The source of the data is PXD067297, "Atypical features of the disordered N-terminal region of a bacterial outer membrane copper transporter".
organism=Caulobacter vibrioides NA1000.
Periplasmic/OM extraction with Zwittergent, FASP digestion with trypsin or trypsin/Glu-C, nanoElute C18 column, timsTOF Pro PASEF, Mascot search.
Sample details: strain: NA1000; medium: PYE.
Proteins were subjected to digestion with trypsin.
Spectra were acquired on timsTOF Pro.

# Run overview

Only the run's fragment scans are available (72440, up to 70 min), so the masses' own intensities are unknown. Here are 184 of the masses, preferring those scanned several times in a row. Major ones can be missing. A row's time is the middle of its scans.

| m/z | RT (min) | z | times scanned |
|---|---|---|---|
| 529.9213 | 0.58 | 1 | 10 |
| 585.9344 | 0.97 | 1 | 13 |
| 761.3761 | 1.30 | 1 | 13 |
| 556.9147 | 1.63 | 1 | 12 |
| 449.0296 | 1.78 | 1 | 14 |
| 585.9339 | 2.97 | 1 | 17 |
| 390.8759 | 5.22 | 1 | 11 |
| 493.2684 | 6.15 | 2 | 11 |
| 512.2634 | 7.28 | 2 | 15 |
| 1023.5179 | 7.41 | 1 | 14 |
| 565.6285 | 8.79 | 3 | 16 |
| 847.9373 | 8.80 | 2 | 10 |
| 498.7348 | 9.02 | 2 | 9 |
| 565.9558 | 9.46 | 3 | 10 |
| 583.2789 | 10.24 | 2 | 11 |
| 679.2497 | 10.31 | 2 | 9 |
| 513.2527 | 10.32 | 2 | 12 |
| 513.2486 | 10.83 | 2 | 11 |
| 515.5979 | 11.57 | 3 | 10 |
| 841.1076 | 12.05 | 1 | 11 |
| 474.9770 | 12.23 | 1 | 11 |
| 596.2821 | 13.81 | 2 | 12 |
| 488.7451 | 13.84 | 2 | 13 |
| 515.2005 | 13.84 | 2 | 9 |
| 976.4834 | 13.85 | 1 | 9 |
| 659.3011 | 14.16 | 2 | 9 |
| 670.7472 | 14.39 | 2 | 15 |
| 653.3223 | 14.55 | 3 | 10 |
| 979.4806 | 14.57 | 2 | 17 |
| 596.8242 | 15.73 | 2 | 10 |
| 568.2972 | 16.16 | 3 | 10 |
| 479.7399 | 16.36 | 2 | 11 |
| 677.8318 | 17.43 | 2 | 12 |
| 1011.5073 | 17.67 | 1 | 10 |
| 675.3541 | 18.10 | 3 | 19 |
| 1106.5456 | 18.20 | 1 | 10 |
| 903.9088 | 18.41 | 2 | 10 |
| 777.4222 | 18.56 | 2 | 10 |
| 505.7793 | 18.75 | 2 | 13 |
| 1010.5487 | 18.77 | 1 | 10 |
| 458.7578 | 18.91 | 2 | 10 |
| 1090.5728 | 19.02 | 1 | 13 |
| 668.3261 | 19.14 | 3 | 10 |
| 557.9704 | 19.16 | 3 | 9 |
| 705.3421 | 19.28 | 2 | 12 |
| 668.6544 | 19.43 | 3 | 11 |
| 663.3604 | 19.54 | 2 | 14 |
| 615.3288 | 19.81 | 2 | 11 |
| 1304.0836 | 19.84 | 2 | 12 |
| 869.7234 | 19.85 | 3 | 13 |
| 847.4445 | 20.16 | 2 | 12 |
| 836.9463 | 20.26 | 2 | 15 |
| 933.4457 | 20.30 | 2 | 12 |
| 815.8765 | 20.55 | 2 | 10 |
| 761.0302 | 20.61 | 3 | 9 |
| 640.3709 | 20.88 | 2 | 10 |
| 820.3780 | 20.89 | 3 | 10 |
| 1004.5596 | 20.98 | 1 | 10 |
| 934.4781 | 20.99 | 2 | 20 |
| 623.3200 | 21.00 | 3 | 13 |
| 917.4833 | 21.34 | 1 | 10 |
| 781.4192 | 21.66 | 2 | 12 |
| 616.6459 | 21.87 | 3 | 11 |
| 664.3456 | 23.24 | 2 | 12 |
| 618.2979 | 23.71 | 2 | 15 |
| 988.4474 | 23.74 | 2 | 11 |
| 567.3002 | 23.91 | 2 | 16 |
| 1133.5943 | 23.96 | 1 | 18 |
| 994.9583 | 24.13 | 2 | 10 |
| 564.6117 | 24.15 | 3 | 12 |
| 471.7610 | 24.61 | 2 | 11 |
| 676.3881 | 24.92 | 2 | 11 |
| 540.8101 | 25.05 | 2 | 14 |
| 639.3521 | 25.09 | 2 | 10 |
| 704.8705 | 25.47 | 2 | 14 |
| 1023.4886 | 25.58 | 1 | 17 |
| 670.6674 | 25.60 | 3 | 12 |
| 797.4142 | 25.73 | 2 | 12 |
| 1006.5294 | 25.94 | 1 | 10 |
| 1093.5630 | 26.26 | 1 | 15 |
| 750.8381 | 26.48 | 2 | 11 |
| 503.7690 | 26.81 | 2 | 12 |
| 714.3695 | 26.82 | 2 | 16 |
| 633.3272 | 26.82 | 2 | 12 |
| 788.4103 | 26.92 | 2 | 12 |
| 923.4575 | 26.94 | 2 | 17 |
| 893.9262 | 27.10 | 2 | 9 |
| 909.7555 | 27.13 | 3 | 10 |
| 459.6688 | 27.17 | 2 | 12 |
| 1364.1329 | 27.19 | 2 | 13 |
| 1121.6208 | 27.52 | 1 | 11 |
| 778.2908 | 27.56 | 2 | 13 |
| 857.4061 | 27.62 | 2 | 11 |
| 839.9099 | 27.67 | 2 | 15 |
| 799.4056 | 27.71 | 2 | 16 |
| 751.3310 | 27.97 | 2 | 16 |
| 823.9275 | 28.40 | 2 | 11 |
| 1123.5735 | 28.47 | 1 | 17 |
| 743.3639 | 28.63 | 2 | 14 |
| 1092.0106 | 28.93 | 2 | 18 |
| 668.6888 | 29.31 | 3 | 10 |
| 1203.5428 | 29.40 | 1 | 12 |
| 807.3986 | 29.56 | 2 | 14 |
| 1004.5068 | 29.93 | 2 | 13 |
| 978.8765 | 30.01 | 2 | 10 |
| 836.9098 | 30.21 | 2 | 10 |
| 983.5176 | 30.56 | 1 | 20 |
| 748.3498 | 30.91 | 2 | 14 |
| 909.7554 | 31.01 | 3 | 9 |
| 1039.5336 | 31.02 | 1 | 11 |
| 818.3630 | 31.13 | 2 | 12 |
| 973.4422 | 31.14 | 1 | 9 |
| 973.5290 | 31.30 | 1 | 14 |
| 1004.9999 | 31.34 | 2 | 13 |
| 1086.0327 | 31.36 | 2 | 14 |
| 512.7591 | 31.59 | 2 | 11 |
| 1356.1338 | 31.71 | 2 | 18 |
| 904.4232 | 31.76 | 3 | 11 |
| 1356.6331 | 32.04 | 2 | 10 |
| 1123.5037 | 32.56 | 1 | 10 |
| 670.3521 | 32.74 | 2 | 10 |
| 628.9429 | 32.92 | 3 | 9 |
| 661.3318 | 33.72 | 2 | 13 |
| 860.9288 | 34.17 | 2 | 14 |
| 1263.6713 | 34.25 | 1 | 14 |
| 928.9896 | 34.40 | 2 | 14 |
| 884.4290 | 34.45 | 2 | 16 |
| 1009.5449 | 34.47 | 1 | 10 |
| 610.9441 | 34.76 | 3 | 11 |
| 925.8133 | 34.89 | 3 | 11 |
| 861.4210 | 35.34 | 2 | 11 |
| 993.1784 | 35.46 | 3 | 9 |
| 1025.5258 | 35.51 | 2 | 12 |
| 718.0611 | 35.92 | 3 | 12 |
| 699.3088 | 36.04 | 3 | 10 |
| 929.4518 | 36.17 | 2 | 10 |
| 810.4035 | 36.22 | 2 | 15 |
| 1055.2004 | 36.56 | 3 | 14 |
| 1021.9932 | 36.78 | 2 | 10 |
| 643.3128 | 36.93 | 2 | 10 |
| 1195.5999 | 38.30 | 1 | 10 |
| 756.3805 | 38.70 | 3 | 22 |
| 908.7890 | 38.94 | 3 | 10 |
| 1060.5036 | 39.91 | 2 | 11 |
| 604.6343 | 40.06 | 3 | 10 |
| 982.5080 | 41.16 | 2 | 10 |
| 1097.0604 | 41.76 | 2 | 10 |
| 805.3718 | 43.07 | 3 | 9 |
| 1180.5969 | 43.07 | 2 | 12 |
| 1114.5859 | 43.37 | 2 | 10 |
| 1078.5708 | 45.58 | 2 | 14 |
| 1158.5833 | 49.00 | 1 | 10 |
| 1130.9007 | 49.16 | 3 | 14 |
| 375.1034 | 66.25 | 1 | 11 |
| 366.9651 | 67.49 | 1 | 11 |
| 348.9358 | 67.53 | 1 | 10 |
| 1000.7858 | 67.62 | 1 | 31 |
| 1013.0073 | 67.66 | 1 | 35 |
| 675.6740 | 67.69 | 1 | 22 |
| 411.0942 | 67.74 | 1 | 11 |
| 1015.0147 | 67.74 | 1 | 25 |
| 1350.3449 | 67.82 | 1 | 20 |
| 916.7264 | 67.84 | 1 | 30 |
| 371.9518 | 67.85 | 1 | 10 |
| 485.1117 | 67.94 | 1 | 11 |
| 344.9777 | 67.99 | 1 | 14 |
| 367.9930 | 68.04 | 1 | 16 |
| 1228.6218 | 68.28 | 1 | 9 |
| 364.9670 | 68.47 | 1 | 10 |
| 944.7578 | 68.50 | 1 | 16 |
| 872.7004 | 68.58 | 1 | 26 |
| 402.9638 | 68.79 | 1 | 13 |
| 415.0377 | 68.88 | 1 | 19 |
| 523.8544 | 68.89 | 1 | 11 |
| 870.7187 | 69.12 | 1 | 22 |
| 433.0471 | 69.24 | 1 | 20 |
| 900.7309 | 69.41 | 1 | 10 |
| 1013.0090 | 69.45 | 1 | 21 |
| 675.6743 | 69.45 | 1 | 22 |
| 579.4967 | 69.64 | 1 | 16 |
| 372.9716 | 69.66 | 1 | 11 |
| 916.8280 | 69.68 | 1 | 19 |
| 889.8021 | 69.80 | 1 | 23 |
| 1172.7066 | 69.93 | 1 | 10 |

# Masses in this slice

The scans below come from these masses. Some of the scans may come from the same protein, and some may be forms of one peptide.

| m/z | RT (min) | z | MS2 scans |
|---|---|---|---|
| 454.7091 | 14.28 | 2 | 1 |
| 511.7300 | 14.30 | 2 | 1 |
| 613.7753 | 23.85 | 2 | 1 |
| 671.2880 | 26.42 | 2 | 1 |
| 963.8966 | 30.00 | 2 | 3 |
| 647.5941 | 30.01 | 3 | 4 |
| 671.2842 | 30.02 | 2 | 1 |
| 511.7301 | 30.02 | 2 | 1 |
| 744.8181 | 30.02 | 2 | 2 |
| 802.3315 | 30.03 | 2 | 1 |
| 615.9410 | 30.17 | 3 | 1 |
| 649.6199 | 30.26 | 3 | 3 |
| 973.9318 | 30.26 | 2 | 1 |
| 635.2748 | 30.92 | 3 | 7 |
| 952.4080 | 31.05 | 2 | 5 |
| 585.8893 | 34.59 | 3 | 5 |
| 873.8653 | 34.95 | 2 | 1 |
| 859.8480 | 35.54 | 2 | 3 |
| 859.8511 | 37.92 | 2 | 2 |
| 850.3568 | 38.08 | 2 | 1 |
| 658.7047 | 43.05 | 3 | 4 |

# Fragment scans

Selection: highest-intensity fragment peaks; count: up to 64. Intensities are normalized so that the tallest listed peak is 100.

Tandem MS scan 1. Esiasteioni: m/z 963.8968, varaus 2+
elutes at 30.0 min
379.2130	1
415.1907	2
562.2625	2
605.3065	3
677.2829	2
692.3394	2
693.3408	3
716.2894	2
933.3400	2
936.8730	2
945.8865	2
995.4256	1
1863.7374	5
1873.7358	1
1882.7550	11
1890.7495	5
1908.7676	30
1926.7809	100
Best hit: GKNDFDGFNTDSPEFGR with an aluminium ion in place of three protons (+23.958 Da); the site is not settled - 40%
Annotated peaks: y3 379.2130; b4 415.1907; b5 562.2625; y5 605.3065; b6 677.2829; y6 692.3394; b7-H2O 716.2894; b9 995.4256; prec 1926.7809

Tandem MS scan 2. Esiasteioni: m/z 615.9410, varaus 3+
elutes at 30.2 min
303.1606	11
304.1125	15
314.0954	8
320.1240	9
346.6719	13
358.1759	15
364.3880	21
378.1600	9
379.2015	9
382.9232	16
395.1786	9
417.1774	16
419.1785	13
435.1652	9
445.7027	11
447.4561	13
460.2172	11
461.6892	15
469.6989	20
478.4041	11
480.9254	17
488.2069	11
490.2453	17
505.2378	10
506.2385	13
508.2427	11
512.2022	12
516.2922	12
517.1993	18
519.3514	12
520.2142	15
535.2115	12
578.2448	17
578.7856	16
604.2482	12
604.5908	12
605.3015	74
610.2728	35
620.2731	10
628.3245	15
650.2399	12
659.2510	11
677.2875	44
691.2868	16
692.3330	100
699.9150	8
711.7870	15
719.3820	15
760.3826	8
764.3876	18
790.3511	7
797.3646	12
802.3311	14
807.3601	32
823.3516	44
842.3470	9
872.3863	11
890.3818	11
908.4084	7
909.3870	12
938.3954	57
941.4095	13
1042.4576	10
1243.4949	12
Best hit: KNDFDGFNTDSPEFGR - 99%
Annotated peaks: TDS internal 304.1125; FDG internal 320.1240; y6 2+ 346.6719; b3 358.1759; y3 379.2015; y7-H2O 2+ 395.1786; y8-H2O 2+ 445.7027; b8 2+ 469.6989; b4-NH3 488.2069; y4-H2O 490.2453; b4 505.2378; y4 508.2427; y5 605.3015; b5 620.2731; b6 677.2875; y6 692.3330; y14 2+ 802.3311; y7 807.3601; y8 908.4084; b8 938.3954

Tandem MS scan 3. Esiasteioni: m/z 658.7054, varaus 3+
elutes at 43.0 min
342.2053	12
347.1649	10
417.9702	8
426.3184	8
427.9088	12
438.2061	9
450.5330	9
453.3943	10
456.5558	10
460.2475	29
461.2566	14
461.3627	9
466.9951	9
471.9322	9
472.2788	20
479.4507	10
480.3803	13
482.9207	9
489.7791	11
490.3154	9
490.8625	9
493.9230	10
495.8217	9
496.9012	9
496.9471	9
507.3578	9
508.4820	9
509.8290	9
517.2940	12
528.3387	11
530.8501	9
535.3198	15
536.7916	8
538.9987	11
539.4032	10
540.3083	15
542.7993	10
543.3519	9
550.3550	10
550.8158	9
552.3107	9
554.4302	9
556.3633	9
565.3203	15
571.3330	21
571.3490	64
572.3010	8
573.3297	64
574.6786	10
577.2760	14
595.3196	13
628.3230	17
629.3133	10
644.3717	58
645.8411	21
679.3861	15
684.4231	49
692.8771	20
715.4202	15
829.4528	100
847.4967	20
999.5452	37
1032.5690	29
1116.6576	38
Best hit: TKELVIYQGLNAALLDGR - 99%
Annotated peaks: y3 347.1649; y4 460.2475; b4 472.2788; a5 543.3519; b5 571.3490; y5 573.3297; y6 644.3717; y12 2+ 645.8411; b6 684.4231; b13-NH3 2+ 692.8771; y7 715.4202; y8 829.4528; b7 847.4967; y10 999.5452; b9 1032.5690

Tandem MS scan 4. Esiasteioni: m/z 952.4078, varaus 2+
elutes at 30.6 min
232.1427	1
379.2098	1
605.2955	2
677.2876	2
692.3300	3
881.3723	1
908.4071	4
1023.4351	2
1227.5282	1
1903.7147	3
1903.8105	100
Relative to scan 2, this peptide measures about 58.00 Da heavier. Recurring here: that scan's y3, y5, y6 and y8.
Best hit: GKNDFDGFN(deam)TDSPEFGR - 90%
Annotated peaks: y2 232.1427; y3 379.2098; y5 605.2955; b6 677.2876; y6 692.3300; b8 881.3723; y8 908.4071; y9 1023.4351; y11 1227.5282; prec 1903.8105

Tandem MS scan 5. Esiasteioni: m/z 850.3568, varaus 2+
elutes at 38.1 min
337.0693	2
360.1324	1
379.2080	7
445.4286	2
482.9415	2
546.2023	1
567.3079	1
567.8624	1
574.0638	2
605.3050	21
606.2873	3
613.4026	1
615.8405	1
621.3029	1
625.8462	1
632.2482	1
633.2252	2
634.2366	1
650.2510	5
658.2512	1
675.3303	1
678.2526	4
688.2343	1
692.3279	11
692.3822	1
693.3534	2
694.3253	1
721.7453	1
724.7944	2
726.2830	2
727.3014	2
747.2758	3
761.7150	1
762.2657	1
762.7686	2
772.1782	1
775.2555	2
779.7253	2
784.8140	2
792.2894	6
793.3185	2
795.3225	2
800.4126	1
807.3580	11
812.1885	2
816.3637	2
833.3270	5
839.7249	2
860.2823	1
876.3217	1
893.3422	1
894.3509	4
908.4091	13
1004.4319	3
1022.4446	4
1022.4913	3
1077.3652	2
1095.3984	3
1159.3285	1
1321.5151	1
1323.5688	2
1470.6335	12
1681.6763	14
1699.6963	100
Compared with scan 2, this peptide measures about 146.10 Da lighter. The peaks in common include scan 2's y3, y5, y6, y7 and y8. Moved by the same mass: scan 2's b8 to 792.2894 (b7 here).
Best hit: NDFD(-h2o)GFNTDSPEFGR - 85%
Annotated peaks: y3 379.2080; y5 605.3050; a6 650.2510; b6 678.2526; y6 692.3279; y13-NH3 2+ 727.3014; b7-NH3 775.2555; y14-NH3 2+ 784.8140; b7 792.2894; y14 2+ 793.3185; y7 807.3580; b8-NH3 876.3217; b8 893.3422; y8 908.4091; y9-H2O 1004.4319; y9 1022.4446; b10 1095.3984; b12 1321.5151; y12 1323.5688; y13 1470.6335; prec 1699.6963

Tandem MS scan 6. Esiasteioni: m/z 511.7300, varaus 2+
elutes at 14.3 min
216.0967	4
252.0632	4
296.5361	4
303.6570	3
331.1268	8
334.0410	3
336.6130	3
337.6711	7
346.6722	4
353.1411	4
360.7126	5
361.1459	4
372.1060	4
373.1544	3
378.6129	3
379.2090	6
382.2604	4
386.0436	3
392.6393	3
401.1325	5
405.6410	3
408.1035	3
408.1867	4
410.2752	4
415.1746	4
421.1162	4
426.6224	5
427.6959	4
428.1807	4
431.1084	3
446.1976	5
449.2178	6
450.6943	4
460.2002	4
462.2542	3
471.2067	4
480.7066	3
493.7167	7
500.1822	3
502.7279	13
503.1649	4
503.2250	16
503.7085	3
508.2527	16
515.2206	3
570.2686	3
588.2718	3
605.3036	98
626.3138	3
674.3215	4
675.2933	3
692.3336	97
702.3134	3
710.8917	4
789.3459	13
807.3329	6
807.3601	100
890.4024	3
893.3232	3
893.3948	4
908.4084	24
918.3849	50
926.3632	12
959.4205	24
Compared with scan 2, this peptide measures about 823.36 Da lighter. Shared peaks include scan 2's y3, y4, y5, y6, y6 2+, y7 and y8.
Best hit: NTDSPEFGR - 99%
Annotated peaks: b2 216.0967; b3 331.1268; y6-H2O 2+ 337.6711; y6 2+ 346.6722; y3 379.2090; b4-NH3 401.1325; y8-NH3 2+ 446.1976; prec-H2O 2+ 502.7279; prec-NH3 2+ 503.2250; y4 508.2527; y5-NH3 588.2718; y5 605.3036; y6-H2O 674.3215; y6 692.3336; y7-H2O 789.3459; y7 807.3601; y8-H2O 890.4024; y8 908.4084

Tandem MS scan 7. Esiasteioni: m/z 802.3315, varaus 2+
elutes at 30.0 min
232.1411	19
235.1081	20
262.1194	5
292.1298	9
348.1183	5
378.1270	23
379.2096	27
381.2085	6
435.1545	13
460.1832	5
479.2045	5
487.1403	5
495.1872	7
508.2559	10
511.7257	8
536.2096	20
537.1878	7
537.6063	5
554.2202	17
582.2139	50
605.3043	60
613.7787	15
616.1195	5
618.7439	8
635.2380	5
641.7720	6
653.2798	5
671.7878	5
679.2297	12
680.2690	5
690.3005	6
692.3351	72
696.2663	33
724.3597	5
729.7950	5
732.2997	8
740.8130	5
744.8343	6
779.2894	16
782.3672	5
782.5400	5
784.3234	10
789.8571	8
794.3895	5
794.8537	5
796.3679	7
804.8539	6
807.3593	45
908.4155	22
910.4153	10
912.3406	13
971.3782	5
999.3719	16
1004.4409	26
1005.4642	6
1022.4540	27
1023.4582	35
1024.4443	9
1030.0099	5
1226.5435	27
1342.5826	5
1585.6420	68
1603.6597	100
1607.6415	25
Compared with scan 2, this peptide measures about 242.15 Da lighter. The peaks in common include that scan's y3, y4, y5, y6, y7 and y8. Moved by the same mass: scan 2's b5 to 378.1270 (b3 here).
Best hit: DFDGFNTDSPEFGR - 99%
Annotated peaks: y2 232.1411; a2 235.1081; FN internal 262.1194; b3 378.1270; y3 379.2096; b4 435.1545; y4 508.2559; y9 2+ 511.7257; b5 582.2139; y5 605.3043; y11 2+ 613.7787; b6-NH3 679.2297; y6 692.3351; b6 696.2663; y13 2+ 744.8343; b7-H2O 779.2894; y7 807.3593; y8 908.4155; b8 912.3406; a9 971.3782; b9 999.3719; y9-H2O 1004.4409; y9 1022.4540; y11 1226.5435; prec 1603.6597

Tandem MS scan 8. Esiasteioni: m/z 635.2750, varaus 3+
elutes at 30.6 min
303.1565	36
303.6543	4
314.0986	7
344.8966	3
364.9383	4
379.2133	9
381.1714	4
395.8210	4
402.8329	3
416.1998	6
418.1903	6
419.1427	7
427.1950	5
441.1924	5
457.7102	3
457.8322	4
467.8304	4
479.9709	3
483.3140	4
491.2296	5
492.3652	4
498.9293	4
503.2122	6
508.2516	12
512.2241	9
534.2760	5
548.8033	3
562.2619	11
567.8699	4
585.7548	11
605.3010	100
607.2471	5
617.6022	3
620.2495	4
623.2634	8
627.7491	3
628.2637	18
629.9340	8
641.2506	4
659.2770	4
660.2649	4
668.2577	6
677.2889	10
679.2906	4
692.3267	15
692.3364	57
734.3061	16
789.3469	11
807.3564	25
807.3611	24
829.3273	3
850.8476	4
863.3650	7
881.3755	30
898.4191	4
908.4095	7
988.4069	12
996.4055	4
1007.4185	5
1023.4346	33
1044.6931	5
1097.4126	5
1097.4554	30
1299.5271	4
The same neutral mass as scan 4, at another charge and at about the same time. Shared peaks include scan 4's b6, b8, y3, y5, y6, y8 and y9.
Best hit: GKNDFDGFN(deam)TDSPEFGR - 99%
Annotated peaks: y5 2+ 303.1565; y3 379.2133; N(deam)TDS internal 419.1427; b8 2+ 441.1924; y4-NH3 491.2296; y9-H2O 2+ 503.2122; y4 508.2516; y9 2+ 512.2241; b5 562.2619; y10 2+ 585.7548; y5 605.3010; b12-H2O 2+ 641.2506; b6-H2O 659.2770; b6-NH3 660.2649; b6 677.2889; y6 692.3364; b7 734.3061; y7-H2O 789.3469; y7 807.3611; y15-H2O 2+ 850.8476; b8-H2O 863.3650; b8 881.3755; y8 908.4095; b9 996.4055; y9 1023.4346; b10 1097.4554; b12 1299.5271

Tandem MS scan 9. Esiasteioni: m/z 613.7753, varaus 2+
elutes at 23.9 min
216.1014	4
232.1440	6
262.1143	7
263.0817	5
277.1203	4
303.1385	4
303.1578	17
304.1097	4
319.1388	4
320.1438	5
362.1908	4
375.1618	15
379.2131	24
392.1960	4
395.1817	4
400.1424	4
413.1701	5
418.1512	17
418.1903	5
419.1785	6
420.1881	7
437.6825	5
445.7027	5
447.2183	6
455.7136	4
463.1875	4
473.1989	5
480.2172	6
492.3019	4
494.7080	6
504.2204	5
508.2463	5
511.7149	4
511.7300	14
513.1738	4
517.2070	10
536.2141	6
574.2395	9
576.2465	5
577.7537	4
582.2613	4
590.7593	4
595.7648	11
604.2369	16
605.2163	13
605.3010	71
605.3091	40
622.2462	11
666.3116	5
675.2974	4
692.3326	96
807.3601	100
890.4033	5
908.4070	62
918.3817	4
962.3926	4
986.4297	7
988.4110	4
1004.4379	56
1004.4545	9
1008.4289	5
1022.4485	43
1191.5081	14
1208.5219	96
Against scan 6, the neutral mass is about 204.09 Da heavier. The peaks in common include that scan's y3, y4, y5, y6, y7 and y8. Shifted by that mass: scan 6's b2 to 420.1881 (b4 here).
Best hit: GFNTDSPEFGR - 99%
Annotated peaks: y2 232.1440; y5 2+ 303.1578; b3 319.1388; y3 379.2131; y7-H2O 2+ 395.1817; b4 420.1881; y8-H2O 2+ 445.7027; y4 508.2463; y9 2+ 511.7300; b5-H2O 517.2070; b6-H2O 604.2369; b6-NH3 605.2163; y5 605.3010; b6 622.2462; y6-NH3 675.2974; y6 692.3326; y7 807.3601; y8-H2O 890.4033; y8 908.4070; y9-H2O 1004.4379; y9 1022.4485

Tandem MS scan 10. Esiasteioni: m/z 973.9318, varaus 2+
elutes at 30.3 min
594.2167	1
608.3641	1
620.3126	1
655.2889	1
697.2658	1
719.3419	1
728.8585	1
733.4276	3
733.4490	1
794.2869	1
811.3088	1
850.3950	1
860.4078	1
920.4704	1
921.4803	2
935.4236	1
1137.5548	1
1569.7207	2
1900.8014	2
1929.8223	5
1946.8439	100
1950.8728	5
Best hit: NDFDGFNTDSPEFGRTK - 60%
Annotated peaks: y13-H2O 2+ 719.3419; y15-H2O 2+ 850.3950; y8 921.4803; y10 1137.5548; prec 1946.8439

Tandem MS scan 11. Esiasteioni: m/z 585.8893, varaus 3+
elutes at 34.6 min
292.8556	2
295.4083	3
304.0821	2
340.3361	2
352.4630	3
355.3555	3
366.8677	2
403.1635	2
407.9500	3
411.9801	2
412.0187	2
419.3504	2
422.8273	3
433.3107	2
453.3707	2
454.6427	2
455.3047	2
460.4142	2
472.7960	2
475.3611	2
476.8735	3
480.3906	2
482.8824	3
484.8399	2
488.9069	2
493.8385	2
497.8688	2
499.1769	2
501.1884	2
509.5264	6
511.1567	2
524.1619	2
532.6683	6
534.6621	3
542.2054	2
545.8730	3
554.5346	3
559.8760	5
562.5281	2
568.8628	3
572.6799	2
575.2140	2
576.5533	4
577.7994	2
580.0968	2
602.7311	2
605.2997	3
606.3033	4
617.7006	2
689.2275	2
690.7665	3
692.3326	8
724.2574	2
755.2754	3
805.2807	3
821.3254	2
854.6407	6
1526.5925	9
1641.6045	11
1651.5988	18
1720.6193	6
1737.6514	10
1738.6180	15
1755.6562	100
Best hit: NDFDGFNTDSPEFGR and a calcium ion in place of two protons (+37.947 Da), position not fixed by the fragments - 40%
Annotated peaks: y5 605.2997; y6 692.3326; y13-NH3 2+ 755.2754; y13 1526.5925; y14 1641.6045; prec 1755.6562

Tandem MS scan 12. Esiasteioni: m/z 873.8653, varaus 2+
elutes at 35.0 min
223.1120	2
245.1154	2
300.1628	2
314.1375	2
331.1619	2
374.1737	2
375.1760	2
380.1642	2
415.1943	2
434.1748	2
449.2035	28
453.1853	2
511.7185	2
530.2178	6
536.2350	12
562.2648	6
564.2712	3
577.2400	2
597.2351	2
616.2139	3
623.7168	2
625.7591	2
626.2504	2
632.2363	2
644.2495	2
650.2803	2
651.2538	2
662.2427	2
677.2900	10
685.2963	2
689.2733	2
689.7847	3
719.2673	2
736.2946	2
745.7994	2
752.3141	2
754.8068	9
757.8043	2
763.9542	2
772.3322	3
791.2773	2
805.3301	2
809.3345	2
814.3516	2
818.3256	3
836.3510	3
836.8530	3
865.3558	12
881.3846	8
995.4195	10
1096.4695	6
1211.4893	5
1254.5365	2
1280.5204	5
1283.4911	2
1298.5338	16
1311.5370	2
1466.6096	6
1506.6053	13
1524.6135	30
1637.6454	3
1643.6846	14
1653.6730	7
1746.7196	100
Compared with scan 8, this peptide measures about 157.09 Da lighter. The peaks in common include scan 8's b5, b6 and b8.
Best hit: GKNDFDGFNTDSPEFG - 99%
Annotated peaks: y2 223.1120; b3 300.1628; SPE internal 314.1375; PEF internal 374.1737; b4 415.1943; y4 449.2035; y5 536.2350; b5 562.2648; b11-H2O 2+ 597.2351; y6 651.2538; b6 677.2900; b13-NH3 2+ 689.7847; y7 752.3141; b15 2+ 836.3510; y15-NH3 2+ 836.8530; prec-NH3 2+ 865.3558; b8 881.3846; b9 995.4195; b10 1096.4695; b11 1211.4893; b12-H2O 1280.5204; b12 1298.5338; b14-H2O 1506.6053; b14 1524.6135; b15-H2O 1653.6730; prec 1746.7196

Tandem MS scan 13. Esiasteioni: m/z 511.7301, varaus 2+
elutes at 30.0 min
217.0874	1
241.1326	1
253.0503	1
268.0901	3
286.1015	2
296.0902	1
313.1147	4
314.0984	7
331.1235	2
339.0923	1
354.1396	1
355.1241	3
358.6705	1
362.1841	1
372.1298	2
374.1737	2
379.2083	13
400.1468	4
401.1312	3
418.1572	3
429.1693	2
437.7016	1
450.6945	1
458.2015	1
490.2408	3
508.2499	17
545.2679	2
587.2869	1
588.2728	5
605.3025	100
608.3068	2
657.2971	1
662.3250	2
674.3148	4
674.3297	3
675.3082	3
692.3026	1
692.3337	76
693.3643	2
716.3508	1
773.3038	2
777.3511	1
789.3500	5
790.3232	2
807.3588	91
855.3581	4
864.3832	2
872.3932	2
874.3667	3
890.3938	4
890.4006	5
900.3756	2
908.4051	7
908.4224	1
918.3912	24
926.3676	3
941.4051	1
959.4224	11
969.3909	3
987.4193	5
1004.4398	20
Same precursor as scan 6, but 16 min later. The peaks in common include that scan's b3, y3, y4, y5, y6, y7 and y8.
Best hit: NTDSPEFGR - 99%
Annotated peaks: b3-H2O 313.1147; b3-NH3 314.0984; b3 331.1235; y3-NH3 362.1841; y3 379.2083; b4-H2O 400.1468; b4-NH3 401.1312; b4 418.1572; y4-H2O 490.2408; y4 508.2499; y5-H2O 587.2869; y5-NH3 588.2728; y5 605.3025; y6-H2O 674.3297; y6-NH3 675.3082; y6 692.3337; b7-H2O 773.3038; y7-H2O 789.3500; y7 807.3588; y8-H2O 890.4006; y8 908.4051

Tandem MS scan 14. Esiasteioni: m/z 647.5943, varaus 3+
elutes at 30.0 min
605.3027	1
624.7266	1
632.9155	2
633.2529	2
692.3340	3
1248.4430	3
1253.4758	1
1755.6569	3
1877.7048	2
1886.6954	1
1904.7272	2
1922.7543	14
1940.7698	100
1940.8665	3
Best hit: GKNDFDGFNTDSPEFGR with a calcium ion in place of two protons (+37.947 Da); the site is not settled - 40%
Annotated peaks: y5 605.3027; y6 692.3340; y15 1755.6569; prec 1940.7698

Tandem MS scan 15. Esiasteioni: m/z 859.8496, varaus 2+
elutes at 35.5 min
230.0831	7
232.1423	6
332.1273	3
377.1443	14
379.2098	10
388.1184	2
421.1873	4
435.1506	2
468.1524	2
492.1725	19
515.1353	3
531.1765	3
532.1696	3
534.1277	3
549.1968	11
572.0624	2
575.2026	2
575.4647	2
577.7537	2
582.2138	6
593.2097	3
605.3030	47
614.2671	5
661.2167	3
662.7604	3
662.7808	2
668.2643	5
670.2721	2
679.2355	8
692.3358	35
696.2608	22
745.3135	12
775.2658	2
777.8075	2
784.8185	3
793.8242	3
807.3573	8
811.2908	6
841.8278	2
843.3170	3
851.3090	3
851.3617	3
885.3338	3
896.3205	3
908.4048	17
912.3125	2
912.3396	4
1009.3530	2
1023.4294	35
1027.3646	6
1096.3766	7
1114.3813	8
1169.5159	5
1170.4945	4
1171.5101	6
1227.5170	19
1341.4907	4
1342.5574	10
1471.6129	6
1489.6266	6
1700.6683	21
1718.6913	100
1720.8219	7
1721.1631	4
Relative to scan 4, this peptide measures about 185.12 Da lighter. Shared peaks include that scan's y2, y3, y5, y6, y8, y9 and y11. Moved by the same mass: that scan's b6 to 492.1725 (b4 here), b8 to 696.2608 (b6 here).
Best hit: NDFDGFN(deam)TDSPEFGR - 99%
Annotated peaks: y2 232.1423; b3 377.1443; y3 379.2098; DFDG internal 435.1506; b4 492.1725; b5-H2O 531.1765; b5-NH3 532.1696; b5 549.1968; y5 605.3030; y11 2+ 614.2671; y12-H2O 2+ 662.7808; a6 668.2643; b6-NH3 679.2355; y6 692.3358; b6 696.2608; y13 2+ 745.3135; y14-H2O 2+ 793.8242; y7 807.3573; b7 811.2908; y8 908.4048; b8 912.3396; b9-H2O 1009.3530; y9 1023.4294; b9 1027.3646; b10-H2O 1096.3766; b10 1114.3813; y10 1170.4945; y11 1227.5170; y12 1342.5574; y13-H2O 1471.6129; y13 1489.6266; prec 1718.6913

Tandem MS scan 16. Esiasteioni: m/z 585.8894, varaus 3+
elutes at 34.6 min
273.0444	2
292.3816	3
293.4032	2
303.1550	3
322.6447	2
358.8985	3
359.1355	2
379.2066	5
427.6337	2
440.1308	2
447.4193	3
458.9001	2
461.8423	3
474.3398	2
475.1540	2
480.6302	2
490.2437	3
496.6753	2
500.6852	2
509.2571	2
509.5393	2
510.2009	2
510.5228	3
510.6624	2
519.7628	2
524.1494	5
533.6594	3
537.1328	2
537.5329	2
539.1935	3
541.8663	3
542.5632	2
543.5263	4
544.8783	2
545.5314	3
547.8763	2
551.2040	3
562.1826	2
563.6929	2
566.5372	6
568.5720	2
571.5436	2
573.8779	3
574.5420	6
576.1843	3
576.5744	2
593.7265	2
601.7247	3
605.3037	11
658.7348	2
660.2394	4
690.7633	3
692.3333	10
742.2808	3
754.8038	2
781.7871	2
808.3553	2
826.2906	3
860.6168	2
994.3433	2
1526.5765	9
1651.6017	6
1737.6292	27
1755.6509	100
Best hit: NDFDGFNTDSPEFGR with a calcium ion in place of two protons (+37.947 Da) (unlocalised) - 40%
Annotated peaks: y5 2+ 303.1550; b3-H2O 359.1355; y3 379.2066; y4-H2O 490.2437; y14 3+ 547.8763; y5 605.3037; y6 692.3333; y13 1526.5765; prec 1755.6509

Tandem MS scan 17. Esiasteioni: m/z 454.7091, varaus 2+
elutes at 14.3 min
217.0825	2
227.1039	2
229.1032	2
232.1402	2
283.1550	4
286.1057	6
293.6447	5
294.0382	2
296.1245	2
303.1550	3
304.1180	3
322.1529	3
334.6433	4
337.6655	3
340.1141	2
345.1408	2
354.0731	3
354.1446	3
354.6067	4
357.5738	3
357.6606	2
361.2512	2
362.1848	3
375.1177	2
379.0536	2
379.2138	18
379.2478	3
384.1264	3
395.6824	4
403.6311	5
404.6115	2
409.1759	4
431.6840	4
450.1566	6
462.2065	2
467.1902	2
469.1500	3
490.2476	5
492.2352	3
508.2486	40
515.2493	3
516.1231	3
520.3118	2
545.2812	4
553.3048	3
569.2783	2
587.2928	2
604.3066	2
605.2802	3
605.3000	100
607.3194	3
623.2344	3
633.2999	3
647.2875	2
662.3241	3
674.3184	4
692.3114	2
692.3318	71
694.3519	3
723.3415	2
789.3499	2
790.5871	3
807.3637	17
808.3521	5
Compared with scan 6, this peptide measures about 114.04 Da lighter. Shared peaks include that scan's y3, y4, y5, y6 and y7. Shifted by that mass: that scan's b3 to 217.0825 (b2 here).
Best hit: TDSPEFGR - 99%
Annotated peaks: b2 217.0825; PE internal 227.1039; y2 232.1402; b3-H2O 286.1057; y5 2+ 303.1550; b3 304.1180; y6-H2O 2+ 337.6655; y3-NH3 362.1848; y3 379.2138; y4-H2O 490.2476; y4 508.2486; y5-H2O 587.2928; y5 605.3000; y6-H2O 674.3184; y6 692.3318; y7-H2O 789.3499; y7 807.3637

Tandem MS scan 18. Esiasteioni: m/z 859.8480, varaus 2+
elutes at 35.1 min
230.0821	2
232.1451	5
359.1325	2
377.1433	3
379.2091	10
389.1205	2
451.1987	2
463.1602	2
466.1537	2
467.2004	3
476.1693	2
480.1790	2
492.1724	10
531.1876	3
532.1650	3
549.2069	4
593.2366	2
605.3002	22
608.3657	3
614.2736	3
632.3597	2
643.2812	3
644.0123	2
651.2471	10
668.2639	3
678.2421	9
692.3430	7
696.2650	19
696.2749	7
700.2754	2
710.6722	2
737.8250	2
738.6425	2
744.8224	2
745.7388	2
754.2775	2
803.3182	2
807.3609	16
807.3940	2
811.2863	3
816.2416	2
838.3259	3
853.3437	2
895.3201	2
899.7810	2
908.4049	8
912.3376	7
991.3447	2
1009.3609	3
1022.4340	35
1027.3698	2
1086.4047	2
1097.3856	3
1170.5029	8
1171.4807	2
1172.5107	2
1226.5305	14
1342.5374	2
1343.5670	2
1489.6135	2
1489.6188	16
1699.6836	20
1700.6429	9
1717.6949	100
The same precursor as scan 15 and at about the same time. Recurring here: scan 15's y5, y6, y7, y8, y10, y11 2+, y12 and y13.
Best hit: NDFDGFN(deam)TDSPEFGR - 75%
Annotated peaks: b3-H2O 359.1325; b3 377.1433; y3 379.2091; b4 492.1724; b5-H2O 531.1876; b5-NH3 532.1650; y5 605.3002; y11 2+ 614.2736; a6 668.2639; b6-H2O 678.2421; y6 692.3430; b6 696.2650; y7 807.3609; b7 811.2863; b8-NH3 895.3201; y8 908.4049; b8 912.3376; b9-H2O 1009.3609; b9 1027.3698; b10-NH3 1097.3856; y10 1170.5029; y12 1342.5374; y13 1489.6188

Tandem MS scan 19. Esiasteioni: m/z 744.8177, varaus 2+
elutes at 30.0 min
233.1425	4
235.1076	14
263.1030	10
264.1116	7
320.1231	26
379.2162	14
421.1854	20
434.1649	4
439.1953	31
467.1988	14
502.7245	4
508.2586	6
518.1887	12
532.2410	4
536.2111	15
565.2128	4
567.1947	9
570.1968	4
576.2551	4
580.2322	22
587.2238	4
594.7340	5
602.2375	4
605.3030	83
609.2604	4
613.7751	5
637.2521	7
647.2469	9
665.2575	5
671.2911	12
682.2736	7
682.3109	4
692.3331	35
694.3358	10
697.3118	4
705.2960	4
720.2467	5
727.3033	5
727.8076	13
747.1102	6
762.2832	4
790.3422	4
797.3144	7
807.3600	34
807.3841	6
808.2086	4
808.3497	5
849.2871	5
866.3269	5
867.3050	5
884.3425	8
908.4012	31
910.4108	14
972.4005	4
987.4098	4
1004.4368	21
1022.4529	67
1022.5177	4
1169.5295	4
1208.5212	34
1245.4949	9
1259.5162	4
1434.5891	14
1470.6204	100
Relative to scan 7, the neutral mass is about 115.03 Da lighter. Shared peaks include that scan's y3, y4, y5, y6, y7, y8, y9 and y11 2+. Shifted by that mass: that scan's b3 to 263.1030 (b2 here), b4 to 320.1231 (b3 here), b8 to 797.3144 (b7 here), b9 to 884.3425 (b8 here).
Best hit: FDGFNTDSPEFGR - 99%
Annotated peaks: a2 235.1076; b2 263.1030; b3 320.1231; y3 379.2162; DGFN internal 434.1649; a4 439.1953; b4 467.1988; y9-H2O 2+ 502.7245; y4 508.2586; y10-H2O 2+ 576.2551; y5 605.3030; y11 2+ 613.7751; b6-NH3 665.2575; y12 2+ 671.2911; b6 682.2736; y6 692.3331; y7-NH3 790.3422; b7 797.3144; y7 807.3600; b8-H2O 866.3269; b8-NH3 867.3050; b8 884.3425; y8 908.4012; y9-H2O 1004.4368; y9 1022.4529; y10 1169.5295; y11-H2O 1208.5212

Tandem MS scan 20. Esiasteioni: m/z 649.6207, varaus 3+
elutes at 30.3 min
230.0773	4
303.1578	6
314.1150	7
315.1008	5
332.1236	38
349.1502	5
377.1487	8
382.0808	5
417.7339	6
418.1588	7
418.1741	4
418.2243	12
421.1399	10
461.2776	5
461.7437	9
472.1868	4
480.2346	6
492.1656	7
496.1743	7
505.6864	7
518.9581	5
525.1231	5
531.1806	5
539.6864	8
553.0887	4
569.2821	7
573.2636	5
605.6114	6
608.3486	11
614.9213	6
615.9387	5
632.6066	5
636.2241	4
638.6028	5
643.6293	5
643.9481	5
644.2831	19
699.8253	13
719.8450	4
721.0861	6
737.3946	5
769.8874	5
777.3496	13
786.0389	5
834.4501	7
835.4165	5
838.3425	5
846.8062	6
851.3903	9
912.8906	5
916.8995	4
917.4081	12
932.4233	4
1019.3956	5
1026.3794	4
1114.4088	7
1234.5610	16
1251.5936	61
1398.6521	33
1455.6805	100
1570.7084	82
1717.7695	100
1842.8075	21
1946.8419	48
Compared with scan 15, the neutral mass is about 228.16 Da heavier. Shared peaks include that scan's b3 and b4. Shifted by that mass: that scan's y9 to 1251.5936 (y11 here), y10 to 1398.6521 (y12 here), y11 to 1455.6805 (y13 here), y12 to 1570.7084 (y14 here), y13 to 1717.7695 (y15 here).
Best hit: NDFDGFNTDSPEFGRTK - 99%
Annotated peaks: b2 230.0773; a3 349.1502; b3 377.1487; y7 2+ 417.7339; NTDS internal 418.1588; y4 461.2776; b4 492.1656; b5-H2O 531.1806; y10 2+ 569.2821; y15 3+ 573.2636; y5 608.3486; prec-H2O 3+ 643.6293; prec-NH3 3+ 643.9481; y12 2+ 699.8253; y13-NH3 2+ 719.8450; y6 737.3946; y14-NH3 2+ 777.3496; y7 834.4501; y16 2+ 916.8995; b9 1026.3794; y11-NH3 1234.5610; y11 1251.5936; y12 1398.6521; y13 1455.6805; y14 1570.7084; y15 1717.7695; prec 1946.8419

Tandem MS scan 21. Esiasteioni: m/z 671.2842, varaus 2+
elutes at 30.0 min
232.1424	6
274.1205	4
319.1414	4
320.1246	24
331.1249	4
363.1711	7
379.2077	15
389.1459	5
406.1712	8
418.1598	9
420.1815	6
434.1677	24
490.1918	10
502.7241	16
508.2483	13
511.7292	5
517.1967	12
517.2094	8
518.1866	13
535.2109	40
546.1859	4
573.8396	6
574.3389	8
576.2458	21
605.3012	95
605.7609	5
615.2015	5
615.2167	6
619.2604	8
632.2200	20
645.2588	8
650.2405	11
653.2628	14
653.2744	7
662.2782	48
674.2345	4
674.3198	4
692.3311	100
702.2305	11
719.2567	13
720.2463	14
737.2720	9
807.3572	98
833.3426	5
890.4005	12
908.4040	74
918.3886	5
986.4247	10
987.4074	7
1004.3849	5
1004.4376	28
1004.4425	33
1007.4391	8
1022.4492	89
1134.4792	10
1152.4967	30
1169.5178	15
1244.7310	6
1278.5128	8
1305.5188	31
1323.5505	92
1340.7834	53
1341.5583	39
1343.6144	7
Compared with scan 9, the neutral mass is about 115.02 Da heavier. The peaks in common include that scan's y3, y4, y5, y6, y7, y8, y9 and y9 2+. Shifted by that mass: scan 9's b3 to 434.1677 (b4 here), b4 to 535.2109 (b5 here), b6 to 737.2720 (b7 here).
Best hit: DGFNTDSPEFGR - 99%
Annotated peaks: y2 232.1424; GFN internal 319.1414; b3 320.1246; NTD internal 331.1249; y3 379.2077; a4 406.1712; b4 434.1677; y9-H2O 2+ 502.7241; y4 508.2483; y9 2+ 511.7292; b5-H2O 517.2094; b5-NH3 518.1866; b5 535.2109; y5 605.3012; b6-H2O 632.2200; b6 650.2405; prec-H2O 2+ 662.2782; y6-H2O 674.3198; y6 692.3311; b7-H2O 719.2567; b7-NH3 720.2463; b7 737.2720; y7 807.3572; y8-H2O 890.4005; y8 908.4040; y9-H2O 1004.4425; y9 1022.4492; y10-NH3 1152.4967; y10 1169.5178; prec 1341.5583

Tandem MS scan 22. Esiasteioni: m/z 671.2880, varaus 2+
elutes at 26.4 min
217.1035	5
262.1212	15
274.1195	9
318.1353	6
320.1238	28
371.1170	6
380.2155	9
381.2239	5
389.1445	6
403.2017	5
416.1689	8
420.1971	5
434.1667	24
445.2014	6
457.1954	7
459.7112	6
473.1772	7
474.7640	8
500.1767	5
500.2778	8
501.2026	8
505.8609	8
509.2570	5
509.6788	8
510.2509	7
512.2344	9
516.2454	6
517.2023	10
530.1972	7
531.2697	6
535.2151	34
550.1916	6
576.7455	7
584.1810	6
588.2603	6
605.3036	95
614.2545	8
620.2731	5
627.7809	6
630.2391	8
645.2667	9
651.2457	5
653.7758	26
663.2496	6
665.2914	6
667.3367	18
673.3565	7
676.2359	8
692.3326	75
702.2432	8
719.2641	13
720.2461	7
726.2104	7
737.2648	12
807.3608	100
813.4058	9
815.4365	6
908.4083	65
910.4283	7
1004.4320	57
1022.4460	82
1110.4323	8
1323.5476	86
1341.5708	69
The same precursor as scan 21, but 4 min earlier. Recurring here: scan 21's b4, b5, b7, y5, y6, y7, y8 and y9.
Best hit: DGFNTDSPEFGR - 99%
Annotated peaks: b3 320.1238; b4 434.1667; b5-H2O 517.2023; b5 535.2151; y10-NH3 2+ 576.7455; y5 605.3036; y6 692.3326; b7-H2O 719.2641; b7-NH3 720.2461; b7 737.2648; y7 807.3608; y8 908.4083; y9-H2O 1004.4320; y9 1022.4460; b10 1110.4323; prec 1341.5708

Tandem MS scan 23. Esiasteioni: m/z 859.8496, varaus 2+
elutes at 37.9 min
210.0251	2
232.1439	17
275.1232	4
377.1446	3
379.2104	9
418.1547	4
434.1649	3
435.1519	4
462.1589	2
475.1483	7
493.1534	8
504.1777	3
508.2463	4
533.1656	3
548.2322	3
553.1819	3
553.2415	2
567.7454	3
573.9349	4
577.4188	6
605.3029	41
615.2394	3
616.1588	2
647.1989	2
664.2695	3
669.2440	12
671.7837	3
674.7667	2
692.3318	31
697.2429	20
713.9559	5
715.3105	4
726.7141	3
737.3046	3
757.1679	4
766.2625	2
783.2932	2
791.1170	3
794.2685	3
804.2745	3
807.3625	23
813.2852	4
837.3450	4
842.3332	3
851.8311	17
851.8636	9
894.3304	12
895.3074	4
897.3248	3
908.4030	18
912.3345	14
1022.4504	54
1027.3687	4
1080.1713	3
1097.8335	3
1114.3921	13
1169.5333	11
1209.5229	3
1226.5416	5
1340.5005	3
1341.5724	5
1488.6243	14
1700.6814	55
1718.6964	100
Same precursor as scan 15, but 2 min later. A modification may sit on another residue here, which would move the fragments between the two sites. The peaks in common include that scan's b9, b10, y2, y3, y5, y6, y7 and y8.
Best hit: N(deam)DFDGFNTDSPEFGR - 98%
Annotated peaks: y2 232.1439; y3 379.2104; NTDS internal 418.1547; DGFN internal 434.1649; DFDG internal 435.1519; b4-H2O 475.1483; b4 493.1534; y4 508.2463; y5 605.3029; y6 692.3318; b6 697.2429; b7-NH3 794.2685; y7 807.3625; b8-H2O 894.3304; b8-NH3 895.3074; y8 908.4030; b8 912.3345; y9 1022.4504; b9 1027.3687; b10 1114.3921; y10 1169.5333; y11-NH3 1209.5229; y11 1226.5416; b12 1340.5005; y12 1341.5724; y13 1488.6243; prec 1718.6964

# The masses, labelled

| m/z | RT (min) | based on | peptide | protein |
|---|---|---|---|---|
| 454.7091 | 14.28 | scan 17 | TDSPEFGR | Vitamin B12 receptor (A0A0H3C7I0) |
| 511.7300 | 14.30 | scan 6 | NTDSPEFGR | Vitamin B12 receptor (A0A0H3C7I0) |
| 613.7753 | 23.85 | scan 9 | GFNTDSPEFGR | Vitamin B12 receptor (A0A0H3C7I0) |
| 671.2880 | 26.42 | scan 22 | DGFNTDSPEFGR | Vitamin B12 receptor (A0A0H3C7I0) |
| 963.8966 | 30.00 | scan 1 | GKNDFDGFNTDSPEFGR + an aluminium ion in place of three protons (+23.958 Da) (site open) (only a guess) | Vitamin B12 receptor (A0A0H3C7I0), if the peptide is right |
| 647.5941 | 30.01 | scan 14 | GKNDFDGFNTDSPEFGR + a calcium ion in place of two protons (+37.947 Da) (site open) (only a guess) | Vitamin B12 receptor (A0A0H3C7I0), if the peptide is right |
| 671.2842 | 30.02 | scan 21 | DGFNTDSPEFGR | Vitamin B12 receptor (A0A0H3C7I0) |
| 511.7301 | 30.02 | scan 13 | NTDSPEFGR | Vitamin B12 receptor (A0A0H3C7I0) |
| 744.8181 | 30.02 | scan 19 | FDGFNTDSPEFGR | Vitamin B12 receptor (A0A0H3C7I0) |
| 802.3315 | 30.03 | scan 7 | DFDGFNTDSPEFGR | Vitamin B12 receptor (A0A0H3C7I0) |
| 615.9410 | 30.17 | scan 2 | KNDFDGFNTDSPEFGR | Vitamin B12 receptor (A0A0H3C7I0) |
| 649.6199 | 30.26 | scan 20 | NDFDGFNTDSPEFGRTK | Vitamin B12 receptor (A0A0H3C7I0) |
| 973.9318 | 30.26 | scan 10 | NDFDGFNTDSPEFGRTK (uncertain) | Vitamin B12 receptor (A0A0H3C7I0), if the peptide is right |
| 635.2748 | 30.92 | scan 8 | GKNDFDGFN(deam)TDSPEFGR | Vitamin B12 receptor (A0A0H3C7I0) |
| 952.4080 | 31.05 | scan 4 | GKNDFDGFN(deam)TDSPEFGR | Vitamin B12 receptor (A0A0H3C7I0) |
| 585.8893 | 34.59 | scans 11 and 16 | NDFDGFNTDSPEFGR with a calcium ion in place of two protons (+37.947 Da); the site is not settled (only a guess) | Vitamin B12 receptor (A0A0H3C7I0), if the peptide is right |
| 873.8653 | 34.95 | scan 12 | GKNDFDGFNTDSPEFG | Vitamin B12 receptor (A0A0H3C7I0) |
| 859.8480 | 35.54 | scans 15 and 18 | NDFDGFN(deam)TDSPEFGR | Vitamin B12 receptor (A0A0H3C7I0) |
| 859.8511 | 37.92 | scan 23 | N(deam)DFDGFNTDSPEFGR | Vitamin B12 receptor (A0A0H3C7I0) |
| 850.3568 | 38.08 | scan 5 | NDFD(-h2o)GFNTDSPEFGR | Vitamin B12 receptor (A0A0H3C7I0) |
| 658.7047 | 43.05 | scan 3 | TKELVIYQGLNAALLDGR | Vitamin B12 receptor (A0A0H3C7I0) |

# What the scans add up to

- Scans 2, 3, 4, 5, 6, 7, 8, 9, 12, 13, 15, 17, 19, 20, 21, 22 and 23: 12 peptides of Vitamin B12 receptor (CCNA_01826, A0A0H3C7I0). These scans cover residues 256-290 of its 650 residues. Scans 1, 10, 11, 14, 16 and 18 may belong here too.